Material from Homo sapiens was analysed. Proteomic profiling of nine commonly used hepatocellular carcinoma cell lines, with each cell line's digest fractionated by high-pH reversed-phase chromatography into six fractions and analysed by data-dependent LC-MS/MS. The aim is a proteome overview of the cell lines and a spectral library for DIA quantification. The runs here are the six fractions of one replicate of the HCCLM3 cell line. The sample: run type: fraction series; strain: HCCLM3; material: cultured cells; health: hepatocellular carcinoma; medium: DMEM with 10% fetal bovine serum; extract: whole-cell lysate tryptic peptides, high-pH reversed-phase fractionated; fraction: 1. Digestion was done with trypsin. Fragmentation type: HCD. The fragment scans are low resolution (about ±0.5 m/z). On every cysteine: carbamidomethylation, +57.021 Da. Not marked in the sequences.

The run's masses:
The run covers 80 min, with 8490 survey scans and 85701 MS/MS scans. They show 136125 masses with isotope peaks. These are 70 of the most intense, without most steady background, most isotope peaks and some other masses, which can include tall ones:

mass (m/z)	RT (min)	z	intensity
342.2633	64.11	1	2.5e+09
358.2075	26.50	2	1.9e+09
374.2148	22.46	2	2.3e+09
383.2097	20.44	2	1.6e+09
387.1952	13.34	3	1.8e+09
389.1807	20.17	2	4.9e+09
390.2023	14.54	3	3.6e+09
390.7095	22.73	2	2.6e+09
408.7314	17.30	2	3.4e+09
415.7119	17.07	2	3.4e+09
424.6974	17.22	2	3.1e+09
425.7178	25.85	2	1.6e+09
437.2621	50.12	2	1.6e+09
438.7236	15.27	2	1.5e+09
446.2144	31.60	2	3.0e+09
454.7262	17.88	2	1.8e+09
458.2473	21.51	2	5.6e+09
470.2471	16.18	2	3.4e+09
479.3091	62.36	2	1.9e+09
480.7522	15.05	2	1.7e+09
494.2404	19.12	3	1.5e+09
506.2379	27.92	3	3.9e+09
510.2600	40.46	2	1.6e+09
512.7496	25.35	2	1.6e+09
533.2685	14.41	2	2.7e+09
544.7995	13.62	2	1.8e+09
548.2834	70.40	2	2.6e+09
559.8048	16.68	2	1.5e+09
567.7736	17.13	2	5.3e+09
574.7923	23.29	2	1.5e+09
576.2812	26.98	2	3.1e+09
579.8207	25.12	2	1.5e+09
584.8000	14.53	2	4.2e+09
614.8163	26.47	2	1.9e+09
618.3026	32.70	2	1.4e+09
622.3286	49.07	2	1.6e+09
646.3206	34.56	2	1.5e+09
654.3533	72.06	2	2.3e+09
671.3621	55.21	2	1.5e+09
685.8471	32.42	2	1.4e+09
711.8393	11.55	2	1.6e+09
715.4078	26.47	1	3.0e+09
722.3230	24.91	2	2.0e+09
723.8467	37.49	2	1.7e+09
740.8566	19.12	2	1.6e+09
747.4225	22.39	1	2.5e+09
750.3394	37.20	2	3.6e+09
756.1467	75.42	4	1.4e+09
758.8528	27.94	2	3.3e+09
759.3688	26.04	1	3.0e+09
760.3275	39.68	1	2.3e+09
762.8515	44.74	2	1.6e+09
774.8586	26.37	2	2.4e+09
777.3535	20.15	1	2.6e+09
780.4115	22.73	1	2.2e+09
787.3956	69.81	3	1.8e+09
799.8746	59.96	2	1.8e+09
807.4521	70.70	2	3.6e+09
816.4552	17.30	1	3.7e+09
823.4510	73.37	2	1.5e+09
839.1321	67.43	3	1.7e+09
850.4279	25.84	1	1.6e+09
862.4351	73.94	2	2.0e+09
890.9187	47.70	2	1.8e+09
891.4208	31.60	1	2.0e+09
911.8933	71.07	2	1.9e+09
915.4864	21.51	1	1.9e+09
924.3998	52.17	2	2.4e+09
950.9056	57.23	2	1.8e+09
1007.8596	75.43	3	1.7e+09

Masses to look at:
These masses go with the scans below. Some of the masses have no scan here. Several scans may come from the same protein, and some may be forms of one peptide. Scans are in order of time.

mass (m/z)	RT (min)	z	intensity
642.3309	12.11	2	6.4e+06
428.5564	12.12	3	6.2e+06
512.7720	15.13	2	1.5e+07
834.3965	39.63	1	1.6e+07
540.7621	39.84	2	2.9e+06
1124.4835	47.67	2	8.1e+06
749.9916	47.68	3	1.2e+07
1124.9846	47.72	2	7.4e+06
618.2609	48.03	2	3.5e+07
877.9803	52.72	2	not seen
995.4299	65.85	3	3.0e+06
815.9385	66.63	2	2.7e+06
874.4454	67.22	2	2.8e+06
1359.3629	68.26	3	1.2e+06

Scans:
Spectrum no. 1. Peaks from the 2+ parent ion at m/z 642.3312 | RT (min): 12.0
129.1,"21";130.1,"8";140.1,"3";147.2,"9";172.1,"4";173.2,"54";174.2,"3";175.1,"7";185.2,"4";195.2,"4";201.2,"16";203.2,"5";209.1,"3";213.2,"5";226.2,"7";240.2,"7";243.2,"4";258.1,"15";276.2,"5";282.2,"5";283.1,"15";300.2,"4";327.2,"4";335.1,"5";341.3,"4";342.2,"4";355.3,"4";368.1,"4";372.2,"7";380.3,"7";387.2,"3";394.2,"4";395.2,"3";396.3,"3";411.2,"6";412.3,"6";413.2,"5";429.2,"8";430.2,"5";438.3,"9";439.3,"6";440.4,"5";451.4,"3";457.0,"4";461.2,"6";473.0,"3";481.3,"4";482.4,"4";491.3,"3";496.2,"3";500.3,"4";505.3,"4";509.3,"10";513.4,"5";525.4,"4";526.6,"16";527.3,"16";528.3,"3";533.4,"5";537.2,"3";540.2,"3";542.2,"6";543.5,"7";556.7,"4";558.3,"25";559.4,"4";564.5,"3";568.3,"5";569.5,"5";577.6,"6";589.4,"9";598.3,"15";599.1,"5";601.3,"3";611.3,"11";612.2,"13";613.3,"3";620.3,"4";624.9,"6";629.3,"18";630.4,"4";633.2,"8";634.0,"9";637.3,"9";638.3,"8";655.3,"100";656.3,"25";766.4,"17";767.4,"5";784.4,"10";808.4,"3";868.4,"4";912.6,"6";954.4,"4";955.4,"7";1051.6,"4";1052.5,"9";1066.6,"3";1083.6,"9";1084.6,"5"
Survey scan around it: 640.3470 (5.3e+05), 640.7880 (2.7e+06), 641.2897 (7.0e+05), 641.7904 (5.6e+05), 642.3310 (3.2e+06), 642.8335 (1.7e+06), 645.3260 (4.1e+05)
Matched peaks: 147.2 [y1 +K], 276.2 [y2 +E], 461.2 [y4 +GQ], 558.3 [y5 +P], 655.3 [y6 +P], 784.4 [y7 +E], 912.6 [y8 +K], 1083.6 [y10 +GN], 201.2 [b2 +SL], 258.1 [b3 +G], 372.2 [b4 +N], 500.3 [b5 +K], 629.3 [b6 +E], 129.1 [y1-H2O], 387.2 [y3-NH3], 637.3 [y6-H2O], 766.4 [y7-H2O], 240.2 [b3-H2O], 611.3 [b6-H2O], 612.2 [b6-NH3], 173.2 [a2], 559.4 [y5 isotope], 613.3 [b6-NH3 isotope], 630.4 [b6 isotope], 656.3 [y6 isotope], 1084.6 [y10 isotope]
Putative peptide: SLGNKEPPGQEK (prob. 99%)

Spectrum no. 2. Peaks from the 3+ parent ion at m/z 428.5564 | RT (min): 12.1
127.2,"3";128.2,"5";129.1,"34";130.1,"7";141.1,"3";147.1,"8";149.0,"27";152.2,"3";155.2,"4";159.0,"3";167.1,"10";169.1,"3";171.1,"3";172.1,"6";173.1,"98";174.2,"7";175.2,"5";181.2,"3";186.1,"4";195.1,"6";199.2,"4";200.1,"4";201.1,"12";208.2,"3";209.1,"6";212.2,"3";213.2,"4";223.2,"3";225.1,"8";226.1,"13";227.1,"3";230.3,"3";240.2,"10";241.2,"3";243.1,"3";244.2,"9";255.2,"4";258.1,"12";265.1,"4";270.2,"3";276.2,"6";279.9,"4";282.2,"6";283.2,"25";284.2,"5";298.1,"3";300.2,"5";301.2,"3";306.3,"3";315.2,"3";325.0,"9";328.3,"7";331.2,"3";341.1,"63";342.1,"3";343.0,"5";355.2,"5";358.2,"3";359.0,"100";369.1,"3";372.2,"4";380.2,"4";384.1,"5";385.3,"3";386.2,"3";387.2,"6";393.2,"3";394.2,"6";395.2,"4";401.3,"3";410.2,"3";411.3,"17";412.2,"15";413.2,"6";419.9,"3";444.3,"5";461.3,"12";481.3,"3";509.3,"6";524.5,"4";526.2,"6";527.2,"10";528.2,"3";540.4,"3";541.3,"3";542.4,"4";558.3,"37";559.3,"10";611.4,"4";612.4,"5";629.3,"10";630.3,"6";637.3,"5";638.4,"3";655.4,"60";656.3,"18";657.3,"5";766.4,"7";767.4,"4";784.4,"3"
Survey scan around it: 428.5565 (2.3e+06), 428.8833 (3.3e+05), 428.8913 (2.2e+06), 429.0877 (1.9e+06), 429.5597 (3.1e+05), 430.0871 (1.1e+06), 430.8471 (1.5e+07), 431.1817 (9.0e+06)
Same neutral mass as scan 1, at another charge and at about the same time. Recurring here: that scan's b4, b6, y1, y2, y4, y5, y6 and y7.
Matched peaks: 147.1 [y1 +K], 276.2 [y2 +E], 461.3 [y4 +GQ], 558.3 [y5 +P], 655.4 [y6 +P], 784.4 [y7 +E], 201.1 [b2 +SL], 258.1 [b3 +G], 372.2 [b4 +N], 629.3 [b6 +KE], 129.1 [y1-H2O], 240.2 [b3-H2O], 173.1 [a2], 559.3 [y5 isotope], 630.3 [b6 isotope], 656.3 [y6 isotope]
Putative peptide: SLGNKEPPGQEK (prob. 99%)

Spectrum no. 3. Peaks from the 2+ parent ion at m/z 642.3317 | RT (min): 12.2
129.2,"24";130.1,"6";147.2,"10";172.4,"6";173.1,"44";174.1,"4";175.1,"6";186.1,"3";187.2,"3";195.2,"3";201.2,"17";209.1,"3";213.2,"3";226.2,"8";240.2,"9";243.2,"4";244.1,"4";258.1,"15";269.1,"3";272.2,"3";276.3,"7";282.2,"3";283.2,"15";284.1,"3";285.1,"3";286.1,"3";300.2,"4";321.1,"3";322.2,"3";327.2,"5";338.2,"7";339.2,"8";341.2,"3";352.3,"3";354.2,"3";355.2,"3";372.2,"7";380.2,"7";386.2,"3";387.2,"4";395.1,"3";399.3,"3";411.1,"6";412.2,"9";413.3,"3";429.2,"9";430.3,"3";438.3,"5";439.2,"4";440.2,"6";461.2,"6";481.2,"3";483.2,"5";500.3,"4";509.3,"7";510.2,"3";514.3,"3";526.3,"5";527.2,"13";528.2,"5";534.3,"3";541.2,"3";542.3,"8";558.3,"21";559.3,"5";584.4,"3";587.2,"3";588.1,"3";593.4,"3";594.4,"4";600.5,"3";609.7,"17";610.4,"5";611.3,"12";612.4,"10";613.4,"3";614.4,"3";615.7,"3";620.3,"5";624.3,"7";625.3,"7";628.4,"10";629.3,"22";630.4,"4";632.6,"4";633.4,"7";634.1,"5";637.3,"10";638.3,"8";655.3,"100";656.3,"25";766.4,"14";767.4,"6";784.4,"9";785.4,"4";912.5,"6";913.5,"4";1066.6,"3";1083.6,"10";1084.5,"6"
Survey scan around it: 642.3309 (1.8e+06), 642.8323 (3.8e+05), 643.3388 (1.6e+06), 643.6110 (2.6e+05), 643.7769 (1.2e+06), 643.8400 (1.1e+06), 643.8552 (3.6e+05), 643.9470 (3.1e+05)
The same precursor as scan 1 and at about the same time. Shared peaks include that scan's y1, y2, y4, y5, y6, y7, y8 and y10.
Matched peaks: 147.2 [y1 +K], 276.3 [y2 +E], 461.2 [y4 +GQ], 558.3 [y5 +P], 655.3 [y6 +P], 784.4 [y7 +E], 912.5 [y8 +K], 1083.6 [y10 +GN], 542.3 [y10²⁺], 201.2 [b2 +SL], 258.1 [b3 +G], 372.2 [b4 +N], 500.3 [b5 +K], 629.3 [b6 +E], 412.2 [b8²⁺ +PP], 129.2 [y1-H2O], 386.2 [y3-H2O], 637.3 [y6-H2O], 766.4 [y7-H2O], 1066.6 [y10-NH3], 240.2 [b3-H2O], 354.2 [b4-H2O], 355.2 [b4-NH3], 483.2 [b5-NH3], 611.3 [b6-H2O], 173.1 [a2], 559.3 [y5 isotope], 630.4 [b6 isotope], 656.3 [y6 isotope], 785.4 [y7 isotope], 913.5 [y8 isotope], 1084.5 [y10 isotope]
Putative peptide: SLGNKEPPGQEK (prob. 99%)

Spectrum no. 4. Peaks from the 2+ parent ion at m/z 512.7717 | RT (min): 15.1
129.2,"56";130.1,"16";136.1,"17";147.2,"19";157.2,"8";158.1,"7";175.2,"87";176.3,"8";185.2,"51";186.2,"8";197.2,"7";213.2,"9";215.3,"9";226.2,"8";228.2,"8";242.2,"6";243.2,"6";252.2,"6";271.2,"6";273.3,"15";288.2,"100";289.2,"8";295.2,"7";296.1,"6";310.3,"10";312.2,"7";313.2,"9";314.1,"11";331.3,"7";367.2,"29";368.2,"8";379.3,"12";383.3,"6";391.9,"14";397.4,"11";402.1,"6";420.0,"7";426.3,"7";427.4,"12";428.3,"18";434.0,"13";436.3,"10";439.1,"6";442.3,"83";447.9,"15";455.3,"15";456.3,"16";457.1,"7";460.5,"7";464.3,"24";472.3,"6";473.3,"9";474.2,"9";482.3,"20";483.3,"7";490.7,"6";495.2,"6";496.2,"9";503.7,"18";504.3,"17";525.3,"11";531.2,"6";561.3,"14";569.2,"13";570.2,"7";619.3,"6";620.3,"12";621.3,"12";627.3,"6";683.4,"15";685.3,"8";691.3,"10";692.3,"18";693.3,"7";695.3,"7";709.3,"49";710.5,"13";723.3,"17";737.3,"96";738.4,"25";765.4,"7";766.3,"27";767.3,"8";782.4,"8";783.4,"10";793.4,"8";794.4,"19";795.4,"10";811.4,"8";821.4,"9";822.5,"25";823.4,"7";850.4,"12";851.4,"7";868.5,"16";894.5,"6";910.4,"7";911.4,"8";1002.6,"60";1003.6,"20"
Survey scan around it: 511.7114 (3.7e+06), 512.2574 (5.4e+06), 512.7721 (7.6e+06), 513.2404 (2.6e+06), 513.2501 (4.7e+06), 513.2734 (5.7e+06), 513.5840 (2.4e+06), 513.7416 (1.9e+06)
Matched peaks: 175.2 [y1 +R], 288.2 [y2 +I], 561.3 [y5 +GSE], 783.4 [y7 +AE(+21.98)], 911.4 [y8 +K], 456.3 [y8²⁺], 242.2 [b2 +LK], 313.2 [b3 +A], 464.3 [b4 +E(+21.98)], 737.3 [b7 +GSE], 850.4 [b8 +I], 157.2 [y1-H2O], 271.2 [y2-NH3], 695.3 [y6-NH3], 765.4 [y7-H2O], 766.3 [y7-NH3], 894.5 [y8-NH3], 295.2 [b3-H2O], 822.5 [a8], 503.7 [precursor-H2O²⁺], 738.4 [b7 isotope], 767.3 [y7-NH3 isotope], 851.4 [b8 isotope]
Putative peptide: LKAEGSEIR plus a sodium ion in place of a proton (+21.982 Da), site not determined (prob. 90%)

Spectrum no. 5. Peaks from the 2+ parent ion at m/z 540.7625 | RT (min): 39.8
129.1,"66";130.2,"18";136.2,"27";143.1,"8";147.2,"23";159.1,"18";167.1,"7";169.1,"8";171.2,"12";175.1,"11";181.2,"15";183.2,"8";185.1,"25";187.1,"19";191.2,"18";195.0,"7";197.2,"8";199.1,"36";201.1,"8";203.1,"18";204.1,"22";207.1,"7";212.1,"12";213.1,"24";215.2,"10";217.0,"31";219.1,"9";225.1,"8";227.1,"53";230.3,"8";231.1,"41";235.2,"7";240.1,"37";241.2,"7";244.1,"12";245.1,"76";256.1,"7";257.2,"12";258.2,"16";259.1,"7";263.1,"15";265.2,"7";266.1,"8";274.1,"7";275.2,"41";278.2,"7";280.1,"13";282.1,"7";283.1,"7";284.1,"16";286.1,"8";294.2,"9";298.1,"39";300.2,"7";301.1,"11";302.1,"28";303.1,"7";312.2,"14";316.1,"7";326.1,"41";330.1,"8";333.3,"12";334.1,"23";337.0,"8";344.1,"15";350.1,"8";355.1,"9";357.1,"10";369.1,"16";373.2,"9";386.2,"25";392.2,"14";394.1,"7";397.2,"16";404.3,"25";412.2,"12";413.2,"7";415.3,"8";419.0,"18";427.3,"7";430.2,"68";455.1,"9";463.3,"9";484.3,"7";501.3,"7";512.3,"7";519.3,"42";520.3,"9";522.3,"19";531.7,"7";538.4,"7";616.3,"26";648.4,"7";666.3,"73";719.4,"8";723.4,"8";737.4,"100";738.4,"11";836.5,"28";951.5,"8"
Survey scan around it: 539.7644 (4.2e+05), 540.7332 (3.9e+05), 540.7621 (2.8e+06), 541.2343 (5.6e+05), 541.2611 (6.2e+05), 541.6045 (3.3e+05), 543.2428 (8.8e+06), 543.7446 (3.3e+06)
Matched peaks: 147.2 [y1 +K], 275.2 [y2 +K], 404.3 [y3 +E], 519.3 [y4 +D], 666.3 [y5 +F], 737.4 [y6 +A], 836.5 [y7 +V], 419.0 [y7²⁺], 951.5 [y8 +D], 245.1 [b2 +ED], 344.1 [b3 +V], 415.3 [b4 +A], 129.1 [y1-H2O], 257.2 [y2-H2O], 258.2 [y2-NH3], 386.2 [y3-H2O], 501.3 [y4-H2O], 648.4 [y5-H2O], 227.1 [b2-H2O], 326.1 [b3-H2O], 397.2 [b4-H2O], 217.0 [a2], 316.1 [a3], 531.7 [precursor-H2O²⁺], 520.3 [y4 isotope], 738.4 [y6 isotope]
Putative peptide: EDVAFDEKK (prob. 99%)

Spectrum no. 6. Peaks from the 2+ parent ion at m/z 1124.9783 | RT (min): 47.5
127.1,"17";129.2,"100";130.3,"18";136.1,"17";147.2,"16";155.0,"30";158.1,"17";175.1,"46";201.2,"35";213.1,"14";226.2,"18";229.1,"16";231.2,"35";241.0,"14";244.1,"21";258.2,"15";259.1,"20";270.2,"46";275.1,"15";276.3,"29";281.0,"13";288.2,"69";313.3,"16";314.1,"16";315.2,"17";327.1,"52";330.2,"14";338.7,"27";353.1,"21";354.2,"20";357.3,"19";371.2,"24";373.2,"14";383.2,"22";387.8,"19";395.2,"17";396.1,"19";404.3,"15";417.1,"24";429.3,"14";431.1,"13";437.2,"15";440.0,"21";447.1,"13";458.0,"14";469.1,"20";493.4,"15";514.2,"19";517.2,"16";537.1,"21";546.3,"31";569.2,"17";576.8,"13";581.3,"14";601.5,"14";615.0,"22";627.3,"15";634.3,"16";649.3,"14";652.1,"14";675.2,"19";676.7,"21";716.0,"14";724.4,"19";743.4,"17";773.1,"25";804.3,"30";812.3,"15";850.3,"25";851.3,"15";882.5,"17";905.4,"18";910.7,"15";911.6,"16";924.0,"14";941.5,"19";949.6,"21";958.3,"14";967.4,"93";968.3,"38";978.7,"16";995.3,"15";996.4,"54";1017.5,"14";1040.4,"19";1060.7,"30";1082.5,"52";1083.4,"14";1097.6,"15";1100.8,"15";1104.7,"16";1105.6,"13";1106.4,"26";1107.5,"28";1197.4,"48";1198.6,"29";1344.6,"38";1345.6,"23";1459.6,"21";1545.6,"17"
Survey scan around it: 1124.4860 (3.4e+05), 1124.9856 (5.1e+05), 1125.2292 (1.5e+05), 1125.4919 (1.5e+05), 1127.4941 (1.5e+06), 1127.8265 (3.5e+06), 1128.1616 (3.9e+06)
Matched peaks: 175.1 [y1 +R], 288.2 [y2 +I], 417.1 [y3 +E], 546.3 [y4 +E], 804.3 [y6 +EE], 967.4 [y7 +Y], 1082.5 [y8 +D], 1197.4 [y9 +D], 1344.6 [y10 +F], 1459.6 [y11 +N(+0.98)], 276.3 [b2 +FK], 905.4 [b9], 270.2 [y2-H2O], 258.2 [b2-H2O], 259.1 [b2-NH3], 315.2 [b3-H2O], 469.1 [b5-H2O], 675.2 [y5 or a7], 136.1 [imm(Y)], 968.3 [y7 isotope], 1083.4 [y8 isotope], 1198.6 [y9 isotope], 1345.6 [y10 isotope]
Putative peptide: FKGPGDTSN(+0.98)FDDYEEEEIR (prob. 95%)

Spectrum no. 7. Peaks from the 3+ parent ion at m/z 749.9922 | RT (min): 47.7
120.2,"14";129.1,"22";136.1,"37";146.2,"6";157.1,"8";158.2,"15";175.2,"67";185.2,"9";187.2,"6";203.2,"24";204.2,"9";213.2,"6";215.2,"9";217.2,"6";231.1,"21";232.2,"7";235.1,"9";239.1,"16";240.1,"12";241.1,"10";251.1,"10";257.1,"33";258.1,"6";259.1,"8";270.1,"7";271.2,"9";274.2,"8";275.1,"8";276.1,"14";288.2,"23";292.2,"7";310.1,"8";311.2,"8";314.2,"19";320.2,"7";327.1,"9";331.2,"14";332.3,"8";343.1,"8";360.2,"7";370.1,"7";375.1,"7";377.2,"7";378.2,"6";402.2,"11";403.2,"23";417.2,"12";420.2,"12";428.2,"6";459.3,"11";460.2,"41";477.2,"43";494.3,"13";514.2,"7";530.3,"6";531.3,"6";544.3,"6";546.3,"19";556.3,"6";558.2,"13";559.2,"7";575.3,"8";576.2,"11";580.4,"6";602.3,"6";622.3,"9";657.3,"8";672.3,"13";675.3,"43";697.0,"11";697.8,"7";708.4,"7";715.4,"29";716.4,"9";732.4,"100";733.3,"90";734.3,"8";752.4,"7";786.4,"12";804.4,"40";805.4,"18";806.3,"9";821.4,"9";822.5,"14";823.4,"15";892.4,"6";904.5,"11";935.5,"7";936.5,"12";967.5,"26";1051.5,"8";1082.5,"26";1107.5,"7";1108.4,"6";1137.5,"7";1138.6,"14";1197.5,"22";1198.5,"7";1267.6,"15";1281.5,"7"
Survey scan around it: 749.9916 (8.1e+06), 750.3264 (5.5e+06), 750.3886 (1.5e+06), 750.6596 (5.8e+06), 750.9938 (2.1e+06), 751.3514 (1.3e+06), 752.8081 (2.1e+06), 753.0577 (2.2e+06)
Relative to scan 6, this peptide measures about 0.99 Da lighter. The peaks in common include that scan's y1, y2, y3, y4, y6, y7, y8 and y9.
Matched peaks: 175.2 [y1 +R], 288.2 [y2 +I], 417.2 [y3 +E], 546.3 [y4 +E], 675.3 [y5 +E], 804.4 [y6 +E], 967.5 [y7 +Y], 1082.5 [y8 +D], 1197.5 [y9 +D], 276.1 [b2 +FK], 602.3 [b6], 904.5 [b9 +TSN], 1051.5 [b10 +F], 1281.5 [b12 +DD], 157.1 [y1-H2O], 271.2 [y2-NH3], 657.3 [y5-H2O], 786.4 [y6-H2O], 459.3 [a5], 136.1 [imm(Y)], 805.4 [y6 isotope], 1198.5 [y9 isotope]
Putative peptide: FKGPGDTSNFDDYEEEEIR (prob. 99%)

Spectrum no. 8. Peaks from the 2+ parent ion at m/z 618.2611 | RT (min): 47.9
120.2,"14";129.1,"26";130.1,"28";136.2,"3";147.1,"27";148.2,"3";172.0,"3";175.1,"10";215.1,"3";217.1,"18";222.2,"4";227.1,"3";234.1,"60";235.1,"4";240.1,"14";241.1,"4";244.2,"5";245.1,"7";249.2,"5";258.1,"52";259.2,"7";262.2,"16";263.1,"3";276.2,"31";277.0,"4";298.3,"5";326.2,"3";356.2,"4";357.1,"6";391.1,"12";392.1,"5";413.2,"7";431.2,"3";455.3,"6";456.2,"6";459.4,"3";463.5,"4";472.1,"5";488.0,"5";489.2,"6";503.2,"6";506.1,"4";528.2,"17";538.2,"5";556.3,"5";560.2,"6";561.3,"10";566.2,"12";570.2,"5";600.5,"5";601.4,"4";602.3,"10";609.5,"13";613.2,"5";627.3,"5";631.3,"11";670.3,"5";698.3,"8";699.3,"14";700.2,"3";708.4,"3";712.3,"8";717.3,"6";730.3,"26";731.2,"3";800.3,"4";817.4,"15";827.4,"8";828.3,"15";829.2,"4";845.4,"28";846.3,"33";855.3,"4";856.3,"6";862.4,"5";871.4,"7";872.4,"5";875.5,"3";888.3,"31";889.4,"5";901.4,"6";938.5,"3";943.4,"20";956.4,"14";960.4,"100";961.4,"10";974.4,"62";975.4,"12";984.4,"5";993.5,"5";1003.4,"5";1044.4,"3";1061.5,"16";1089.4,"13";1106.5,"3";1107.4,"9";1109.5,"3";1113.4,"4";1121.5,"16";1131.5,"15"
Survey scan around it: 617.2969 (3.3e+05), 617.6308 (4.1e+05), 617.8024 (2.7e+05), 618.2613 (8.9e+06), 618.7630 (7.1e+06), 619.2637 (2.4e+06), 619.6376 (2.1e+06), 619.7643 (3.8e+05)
Matched peaks: 147.1 [y1 +K], 276.2 [y2 +E], 538.2 [y4 +FD], 708.4 [y6 +VA], 974.4 [y8 +ED(+21.98)], 1121.5 [y9 +F], 561.3 [y9²⁺], 262.2 [b2 +NF], 528.2 [b4 +ED(+21.98)], 627.3 [b5 +V], 698.3 [b6 +A], 960.4 [b8 +FD], 1089.4 [b9 +E], 129.1 [y1-H2O], 130.1 [y1-NH3], 258.1 [y2-H2O], 956.4 [y8-H2O], 244.2 [b2-H2O], 245.1 [b2-NH3], 943.4 [b8-NH3], 234.1 [a2], 670.3 [a6], 391.1 [y3 or b3], 828.3 [b7-NH3 or y7-NH3], 845.4 [y7 or b7], 609.5 [precursor-H2O²⁺], 120.2 [imm(F)], 961.4 [b8 isotope], 975.4 [y8 isotope]
Putative peptide: NFEDVAFDEK + a sodium ion in place of a proton (+21.982 Da) (site open) (prob. 90%)

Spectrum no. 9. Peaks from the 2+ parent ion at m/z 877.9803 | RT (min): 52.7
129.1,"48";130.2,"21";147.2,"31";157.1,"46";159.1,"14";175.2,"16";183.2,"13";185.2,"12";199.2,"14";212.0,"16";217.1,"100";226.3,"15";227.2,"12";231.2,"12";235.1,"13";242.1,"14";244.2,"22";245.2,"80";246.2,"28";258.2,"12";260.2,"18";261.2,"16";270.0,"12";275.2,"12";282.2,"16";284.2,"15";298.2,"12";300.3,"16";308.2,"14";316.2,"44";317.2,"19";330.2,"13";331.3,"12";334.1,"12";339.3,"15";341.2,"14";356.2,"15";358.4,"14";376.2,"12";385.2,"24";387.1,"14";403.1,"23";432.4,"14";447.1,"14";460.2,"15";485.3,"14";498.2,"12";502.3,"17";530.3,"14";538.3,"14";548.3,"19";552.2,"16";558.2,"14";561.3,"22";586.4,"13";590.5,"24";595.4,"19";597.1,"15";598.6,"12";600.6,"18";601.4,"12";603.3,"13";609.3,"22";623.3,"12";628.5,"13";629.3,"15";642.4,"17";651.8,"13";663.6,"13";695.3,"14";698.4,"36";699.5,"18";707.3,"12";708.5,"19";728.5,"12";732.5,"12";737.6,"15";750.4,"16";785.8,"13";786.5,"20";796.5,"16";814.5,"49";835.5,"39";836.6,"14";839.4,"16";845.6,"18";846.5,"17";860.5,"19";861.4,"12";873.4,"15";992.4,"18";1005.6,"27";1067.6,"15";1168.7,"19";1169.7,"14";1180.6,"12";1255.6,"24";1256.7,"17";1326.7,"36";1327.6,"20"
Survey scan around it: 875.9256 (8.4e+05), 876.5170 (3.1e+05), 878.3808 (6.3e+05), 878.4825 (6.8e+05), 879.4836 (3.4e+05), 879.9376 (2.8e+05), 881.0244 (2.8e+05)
Matched peaks: 147.2 [y1 +K], 260.2 [y2 +L], 460.2 [y4 +SL], 561.3 [y5 +T], 698.4 [y6 +H], 835.5 [y7 +H], 1005.6 [y9 +GL], 1168.7 [y10 +Y], 1255.6 [y11 +S], 628.5 [y11²⁺], 1326.7 [y12 +A], 737.6 [y13²⁺ +F], 185.2 [b2 +AI], 282.2 [b3 +P], 750.4 [b7], 129.1 [y1-H2O], 242.1 [y2-H2O], 356.2 [y3-NH3], 157.1 [a2], 699.5 [y6 isotope], 836.6 [y7 isotope], 1169.7 [y10 isotope], 1256.7 [y11 isotope], 1327.6 [y12 isotope]
Putative peptide: AIPFASYGLHHTSLLK (prob. 99%)

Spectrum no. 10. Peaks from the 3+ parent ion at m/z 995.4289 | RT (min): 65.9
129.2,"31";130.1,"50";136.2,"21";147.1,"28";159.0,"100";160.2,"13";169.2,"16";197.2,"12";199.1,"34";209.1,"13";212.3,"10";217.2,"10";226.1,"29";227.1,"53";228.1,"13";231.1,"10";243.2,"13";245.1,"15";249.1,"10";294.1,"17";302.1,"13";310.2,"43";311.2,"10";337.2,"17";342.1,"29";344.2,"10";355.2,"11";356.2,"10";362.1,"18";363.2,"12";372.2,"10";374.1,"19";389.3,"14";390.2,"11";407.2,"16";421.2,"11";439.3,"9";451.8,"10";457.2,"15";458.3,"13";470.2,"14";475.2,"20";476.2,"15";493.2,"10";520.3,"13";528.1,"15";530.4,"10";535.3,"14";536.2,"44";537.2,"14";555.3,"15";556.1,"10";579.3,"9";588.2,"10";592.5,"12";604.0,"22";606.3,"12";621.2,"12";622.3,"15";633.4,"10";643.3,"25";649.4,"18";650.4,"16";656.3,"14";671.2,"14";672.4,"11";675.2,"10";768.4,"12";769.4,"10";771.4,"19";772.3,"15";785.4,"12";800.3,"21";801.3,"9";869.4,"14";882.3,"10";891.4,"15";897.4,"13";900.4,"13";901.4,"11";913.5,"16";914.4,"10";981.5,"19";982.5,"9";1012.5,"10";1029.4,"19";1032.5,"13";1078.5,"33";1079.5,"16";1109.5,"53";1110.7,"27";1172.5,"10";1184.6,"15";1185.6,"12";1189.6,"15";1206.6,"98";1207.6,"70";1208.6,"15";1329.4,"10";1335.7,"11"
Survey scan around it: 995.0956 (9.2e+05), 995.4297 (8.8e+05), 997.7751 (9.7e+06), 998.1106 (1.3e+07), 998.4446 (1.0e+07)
Matched peaks: no assignments
Putative peptide: unassigned

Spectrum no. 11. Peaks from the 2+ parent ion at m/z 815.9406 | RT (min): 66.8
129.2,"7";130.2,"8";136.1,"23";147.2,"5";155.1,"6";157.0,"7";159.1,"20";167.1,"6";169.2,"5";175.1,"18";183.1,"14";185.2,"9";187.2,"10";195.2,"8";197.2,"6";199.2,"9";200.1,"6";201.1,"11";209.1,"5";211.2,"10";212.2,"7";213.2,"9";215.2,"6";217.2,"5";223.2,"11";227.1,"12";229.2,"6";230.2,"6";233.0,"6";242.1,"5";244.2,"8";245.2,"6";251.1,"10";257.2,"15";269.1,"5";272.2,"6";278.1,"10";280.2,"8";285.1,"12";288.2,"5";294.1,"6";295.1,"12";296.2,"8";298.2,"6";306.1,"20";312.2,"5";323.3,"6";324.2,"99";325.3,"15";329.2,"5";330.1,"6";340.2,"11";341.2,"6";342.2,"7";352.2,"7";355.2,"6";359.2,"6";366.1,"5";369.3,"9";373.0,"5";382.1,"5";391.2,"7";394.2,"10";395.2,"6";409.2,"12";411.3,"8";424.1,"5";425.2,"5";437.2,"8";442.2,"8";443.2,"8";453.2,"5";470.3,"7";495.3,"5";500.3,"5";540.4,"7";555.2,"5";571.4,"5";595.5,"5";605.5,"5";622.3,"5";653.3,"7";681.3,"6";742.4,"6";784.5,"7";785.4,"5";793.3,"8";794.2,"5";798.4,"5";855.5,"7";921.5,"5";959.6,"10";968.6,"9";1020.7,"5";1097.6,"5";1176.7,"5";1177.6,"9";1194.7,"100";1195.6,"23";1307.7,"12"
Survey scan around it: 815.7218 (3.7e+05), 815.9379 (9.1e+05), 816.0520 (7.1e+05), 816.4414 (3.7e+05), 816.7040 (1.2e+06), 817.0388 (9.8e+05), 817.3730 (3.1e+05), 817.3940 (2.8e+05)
Matched peaks: 175.1 [y1 +R], 411.3 [y3 +HV], 742.4 [y6 +SMI], 855.5 [y7 +L], 968.6 [y8 +I], 1097.6 [y9 +E], 1194.7 [y10 +P], 1307.7 [y11 +L], 187.2 [b2 +EG], 324.2 [b3 +H], 437.2 [b4 +L], 257.2 [y2-NH3], 394.2 [y3-NH3], 1176.7 [y10-H2O], 1177.6 [y10-NH3], 306.1 [b3-H2O], 159.1 [a2], 409.2 [a4], 1195.6 [y10 isotope]
Putative peptide: EGHLPEILSMIHVR (prob. 99%)

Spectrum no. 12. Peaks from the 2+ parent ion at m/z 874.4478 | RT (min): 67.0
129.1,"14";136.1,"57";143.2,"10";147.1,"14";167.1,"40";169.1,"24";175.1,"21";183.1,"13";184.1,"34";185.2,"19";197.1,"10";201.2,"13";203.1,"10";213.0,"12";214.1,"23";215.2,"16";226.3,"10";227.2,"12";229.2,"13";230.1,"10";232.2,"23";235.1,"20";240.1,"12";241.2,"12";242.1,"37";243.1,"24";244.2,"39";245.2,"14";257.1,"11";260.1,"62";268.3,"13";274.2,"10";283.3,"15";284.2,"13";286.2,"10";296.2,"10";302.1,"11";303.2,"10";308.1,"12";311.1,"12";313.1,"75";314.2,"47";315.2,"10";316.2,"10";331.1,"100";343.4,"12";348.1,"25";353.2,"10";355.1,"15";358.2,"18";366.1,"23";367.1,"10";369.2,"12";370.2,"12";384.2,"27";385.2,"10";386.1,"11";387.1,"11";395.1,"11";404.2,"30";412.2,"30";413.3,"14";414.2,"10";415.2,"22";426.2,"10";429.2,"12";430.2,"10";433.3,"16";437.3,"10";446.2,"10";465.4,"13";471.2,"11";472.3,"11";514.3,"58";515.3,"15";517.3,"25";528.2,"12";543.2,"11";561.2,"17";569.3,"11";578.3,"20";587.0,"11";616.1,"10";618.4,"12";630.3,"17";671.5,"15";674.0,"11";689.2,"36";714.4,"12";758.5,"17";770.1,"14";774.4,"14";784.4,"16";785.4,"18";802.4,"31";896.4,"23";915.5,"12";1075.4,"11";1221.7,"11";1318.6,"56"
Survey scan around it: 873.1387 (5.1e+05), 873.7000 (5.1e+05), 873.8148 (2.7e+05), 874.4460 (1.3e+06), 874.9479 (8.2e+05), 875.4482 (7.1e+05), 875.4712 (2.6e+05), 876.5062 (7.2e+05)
Matched peaks: 147.1 [y1 +K], 244.2 [y2 +P], 404.2 [y3 +C], 517.3 [y4 +L], 630.3 [y5 +I], 758.5 [y6 +Q], 1221.7 [y10], 1318.6 [y11 +P], 260.1 [b2 +QM], 331.1 [b3 +A], 430.2 [b4 +V], 129.1 [y1-H2O], 227.2 [y2-NH3], 386.1 [y3-H2O], 242.1 [b2-H2O], 313.1 [b3-H2O], 412.2 [b4-H2O], 232.2 [a2]
Putative peptide: QMAVPSFTQQILCPK (prob. 99%)

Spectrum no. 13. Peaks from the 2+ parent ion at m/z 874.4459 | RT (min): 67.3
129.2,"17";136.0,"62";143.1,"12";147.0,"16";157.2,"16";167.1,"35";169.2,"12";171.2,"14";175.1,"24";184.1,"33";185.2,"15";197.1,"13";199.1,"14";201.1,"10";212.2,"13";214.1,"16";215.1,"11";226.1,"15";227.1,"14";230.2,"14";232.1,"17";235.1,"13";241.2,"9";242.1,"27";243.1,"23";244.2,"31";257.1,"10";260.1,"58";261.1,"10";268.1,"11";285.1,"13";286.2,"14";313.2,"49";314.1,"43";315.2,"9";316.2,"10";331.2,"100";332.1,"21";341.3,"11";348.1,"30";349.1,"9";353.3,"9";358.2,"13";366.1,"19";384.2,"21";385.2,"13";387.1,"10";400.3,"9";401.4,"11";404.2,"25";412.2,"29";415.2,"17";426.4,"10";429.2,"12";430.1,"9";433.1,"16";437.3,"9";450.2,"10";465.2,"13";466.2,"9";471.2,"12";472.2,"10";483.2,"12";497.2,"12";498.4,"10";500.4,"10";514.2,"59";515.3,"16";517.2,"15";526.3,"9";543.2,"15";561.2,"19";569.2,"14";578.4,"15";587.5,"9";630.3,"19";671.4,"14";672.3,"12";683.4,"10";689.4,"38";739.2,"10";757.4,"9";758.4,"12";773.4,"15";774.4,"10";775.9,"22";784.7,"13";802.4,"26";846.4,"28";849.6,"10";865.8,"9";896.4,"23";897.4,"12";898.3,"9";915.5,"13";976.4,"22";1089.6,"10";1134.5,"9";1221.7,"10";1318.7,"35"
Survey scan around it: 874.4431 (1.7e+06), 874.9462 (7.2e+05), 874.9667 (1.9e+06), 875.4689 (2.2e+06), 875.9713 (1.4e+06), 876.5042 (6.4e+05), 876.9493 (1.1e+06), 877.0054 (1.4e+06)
The same precursor as scan 12 and at about the same time. The peaks in common include scan 12's y1, y2, y3, y4, y5, y6, y10 and y11.
Matched peaks: 147.0 [y1 +K], 244.2 [y2 +P], 404.2 [y3 +C], 517.2 [y4 +L], 630.3 [y5 +I], 758.4 [y6 +Q], 1134.5 [y9 +FTQ], 1221.7 [y10 +S], 1318.7 [y11 +P], 260.1 [b2 +QM], 331.2 [b3 +A], 242.1 [b2-H2O], 313.2 [b3-H2O], 412.2 [b4-H2O], 232.1 [a2]
Putative peptide: QMAVPSFTQQILCPK (prob. 99%)

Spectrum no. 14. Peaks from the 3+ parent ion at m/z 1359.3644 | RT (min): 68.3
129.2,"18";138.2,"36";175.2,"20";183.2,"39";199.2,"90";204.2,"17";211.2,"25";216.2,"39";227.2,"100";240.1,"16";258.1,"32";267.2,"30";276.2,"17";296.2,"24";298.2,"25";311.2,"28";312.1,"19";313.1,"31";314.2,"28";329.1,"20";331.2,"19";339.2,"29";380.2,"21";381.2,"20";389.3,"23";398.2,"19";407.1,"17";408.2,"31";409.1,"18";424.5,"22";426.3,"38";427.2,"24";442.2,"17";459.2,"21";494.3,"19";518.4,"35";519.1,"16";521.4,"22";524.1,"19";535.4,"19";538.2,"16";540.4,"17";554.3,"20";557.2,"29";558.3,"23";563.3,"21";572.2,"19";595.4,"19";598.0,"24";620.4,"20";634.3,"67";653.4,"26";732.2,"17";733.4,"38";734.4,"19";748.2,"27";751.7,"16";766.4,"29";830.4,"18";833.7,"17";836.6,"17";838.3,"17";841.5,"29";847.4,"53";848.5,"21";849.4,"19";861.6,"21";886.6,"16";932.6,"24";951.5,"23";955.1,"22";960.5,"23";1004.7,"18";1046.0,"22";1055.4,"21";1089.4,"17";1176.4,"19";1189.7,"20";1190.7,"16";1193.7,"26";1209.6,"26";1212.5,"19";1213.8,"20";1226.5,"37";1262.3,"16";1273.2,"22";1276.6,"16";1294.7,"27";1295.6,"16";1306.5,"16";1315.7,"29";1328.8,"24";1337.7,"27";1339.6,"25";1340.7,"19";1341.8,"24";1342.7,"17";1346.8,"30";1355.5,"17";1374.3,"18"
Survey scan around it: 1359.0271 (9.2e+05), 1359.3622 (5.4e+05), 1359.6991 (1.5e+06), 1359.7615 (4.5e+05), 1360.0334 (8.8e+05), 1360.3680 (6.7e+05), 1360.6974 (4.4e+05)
Matched peaks: 276.2 [y2 +EK], 389.3 [y3 +L], 518.4 [y4 +E], 733.4 [y6 +SQ], 847.4 [y7 +N], 960.5 [y8 +I], 1226.5 [y10 +HE], 1339.6 [y11 +L], 1294.7 [y21²⁺], 227.2 [b2 +LL], 442.2 [b4 +SQ], 595.4 [b11²⁺], 258.1 [y2-H2O], 830.4 [y7-NH3], 1209.6 [y10-NH3], 296.2 [b3-H2O], 521.4 [b5-H2O], 634.3 [b6-H2O], 199.2 [a2], 734.4 [y6 isotope], 848.5 [y7 isotope], 1340.7 [y11 isotope]
Putative peptide: LLSQPISQHGQLANFLQAHEHLSWLHEINSQELEK with an M+1 precursor (prob. 85%)

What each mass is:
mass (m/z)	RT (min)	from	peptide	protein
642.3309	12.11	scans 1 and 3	SLGNKEPPGQEK	SLC7A11
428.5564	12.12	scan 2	SLGNKEPPGQEK	SLC7A11
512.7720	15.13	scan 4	LKAEGSEIR plus a sodium ion in place of a proton (+21.982 Da), site not determined	P4HB
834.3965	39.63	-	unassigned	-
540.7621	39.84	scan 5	EDVAFDEKK	P4HB
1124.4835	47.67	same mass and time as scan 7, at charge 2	FKGPGDTSNFDDYEEEEIR	PRKACA
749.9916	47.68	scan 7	FKGPGDTSNFDDYEEEEIR	PRKACA
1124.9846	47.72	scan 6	FKGPGDTSN(+0.98)FDDYEEEEIR	PRKACA
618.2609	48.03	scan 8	NFEDVAFDEK + a sodium ion in place of a proton (+21.982 Da) (site open)	P4HB
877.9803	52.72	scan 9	AIPFASYGLHHTSLLK	SMPD4
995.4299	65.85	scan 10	unassigned	-
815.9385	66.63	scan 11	EGHLPEILSMIHVR	SLC7A11
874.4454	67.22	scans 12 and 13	QMAVPSFTQQILCPK	PATL1
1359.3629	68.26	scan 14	LLSQPISQHGQLANFLQAHEHLSWLHEINSQELEK with an M+1 precursor	NUP133

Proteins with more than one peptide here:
- Scans 1, 2, 3 and 11: 2 peptides of Cystine/glutamate transporter (SLC7A11, Q9UPY5). These scans cover residues 26-37 and 348-361 of its 501 residues.
- Scans 4, 5 and 8: 3 peptides of Protein disulfide-isomerase (P4HB, P07237). These scans cover residues 70-78 and 376-386 of its 508 residues.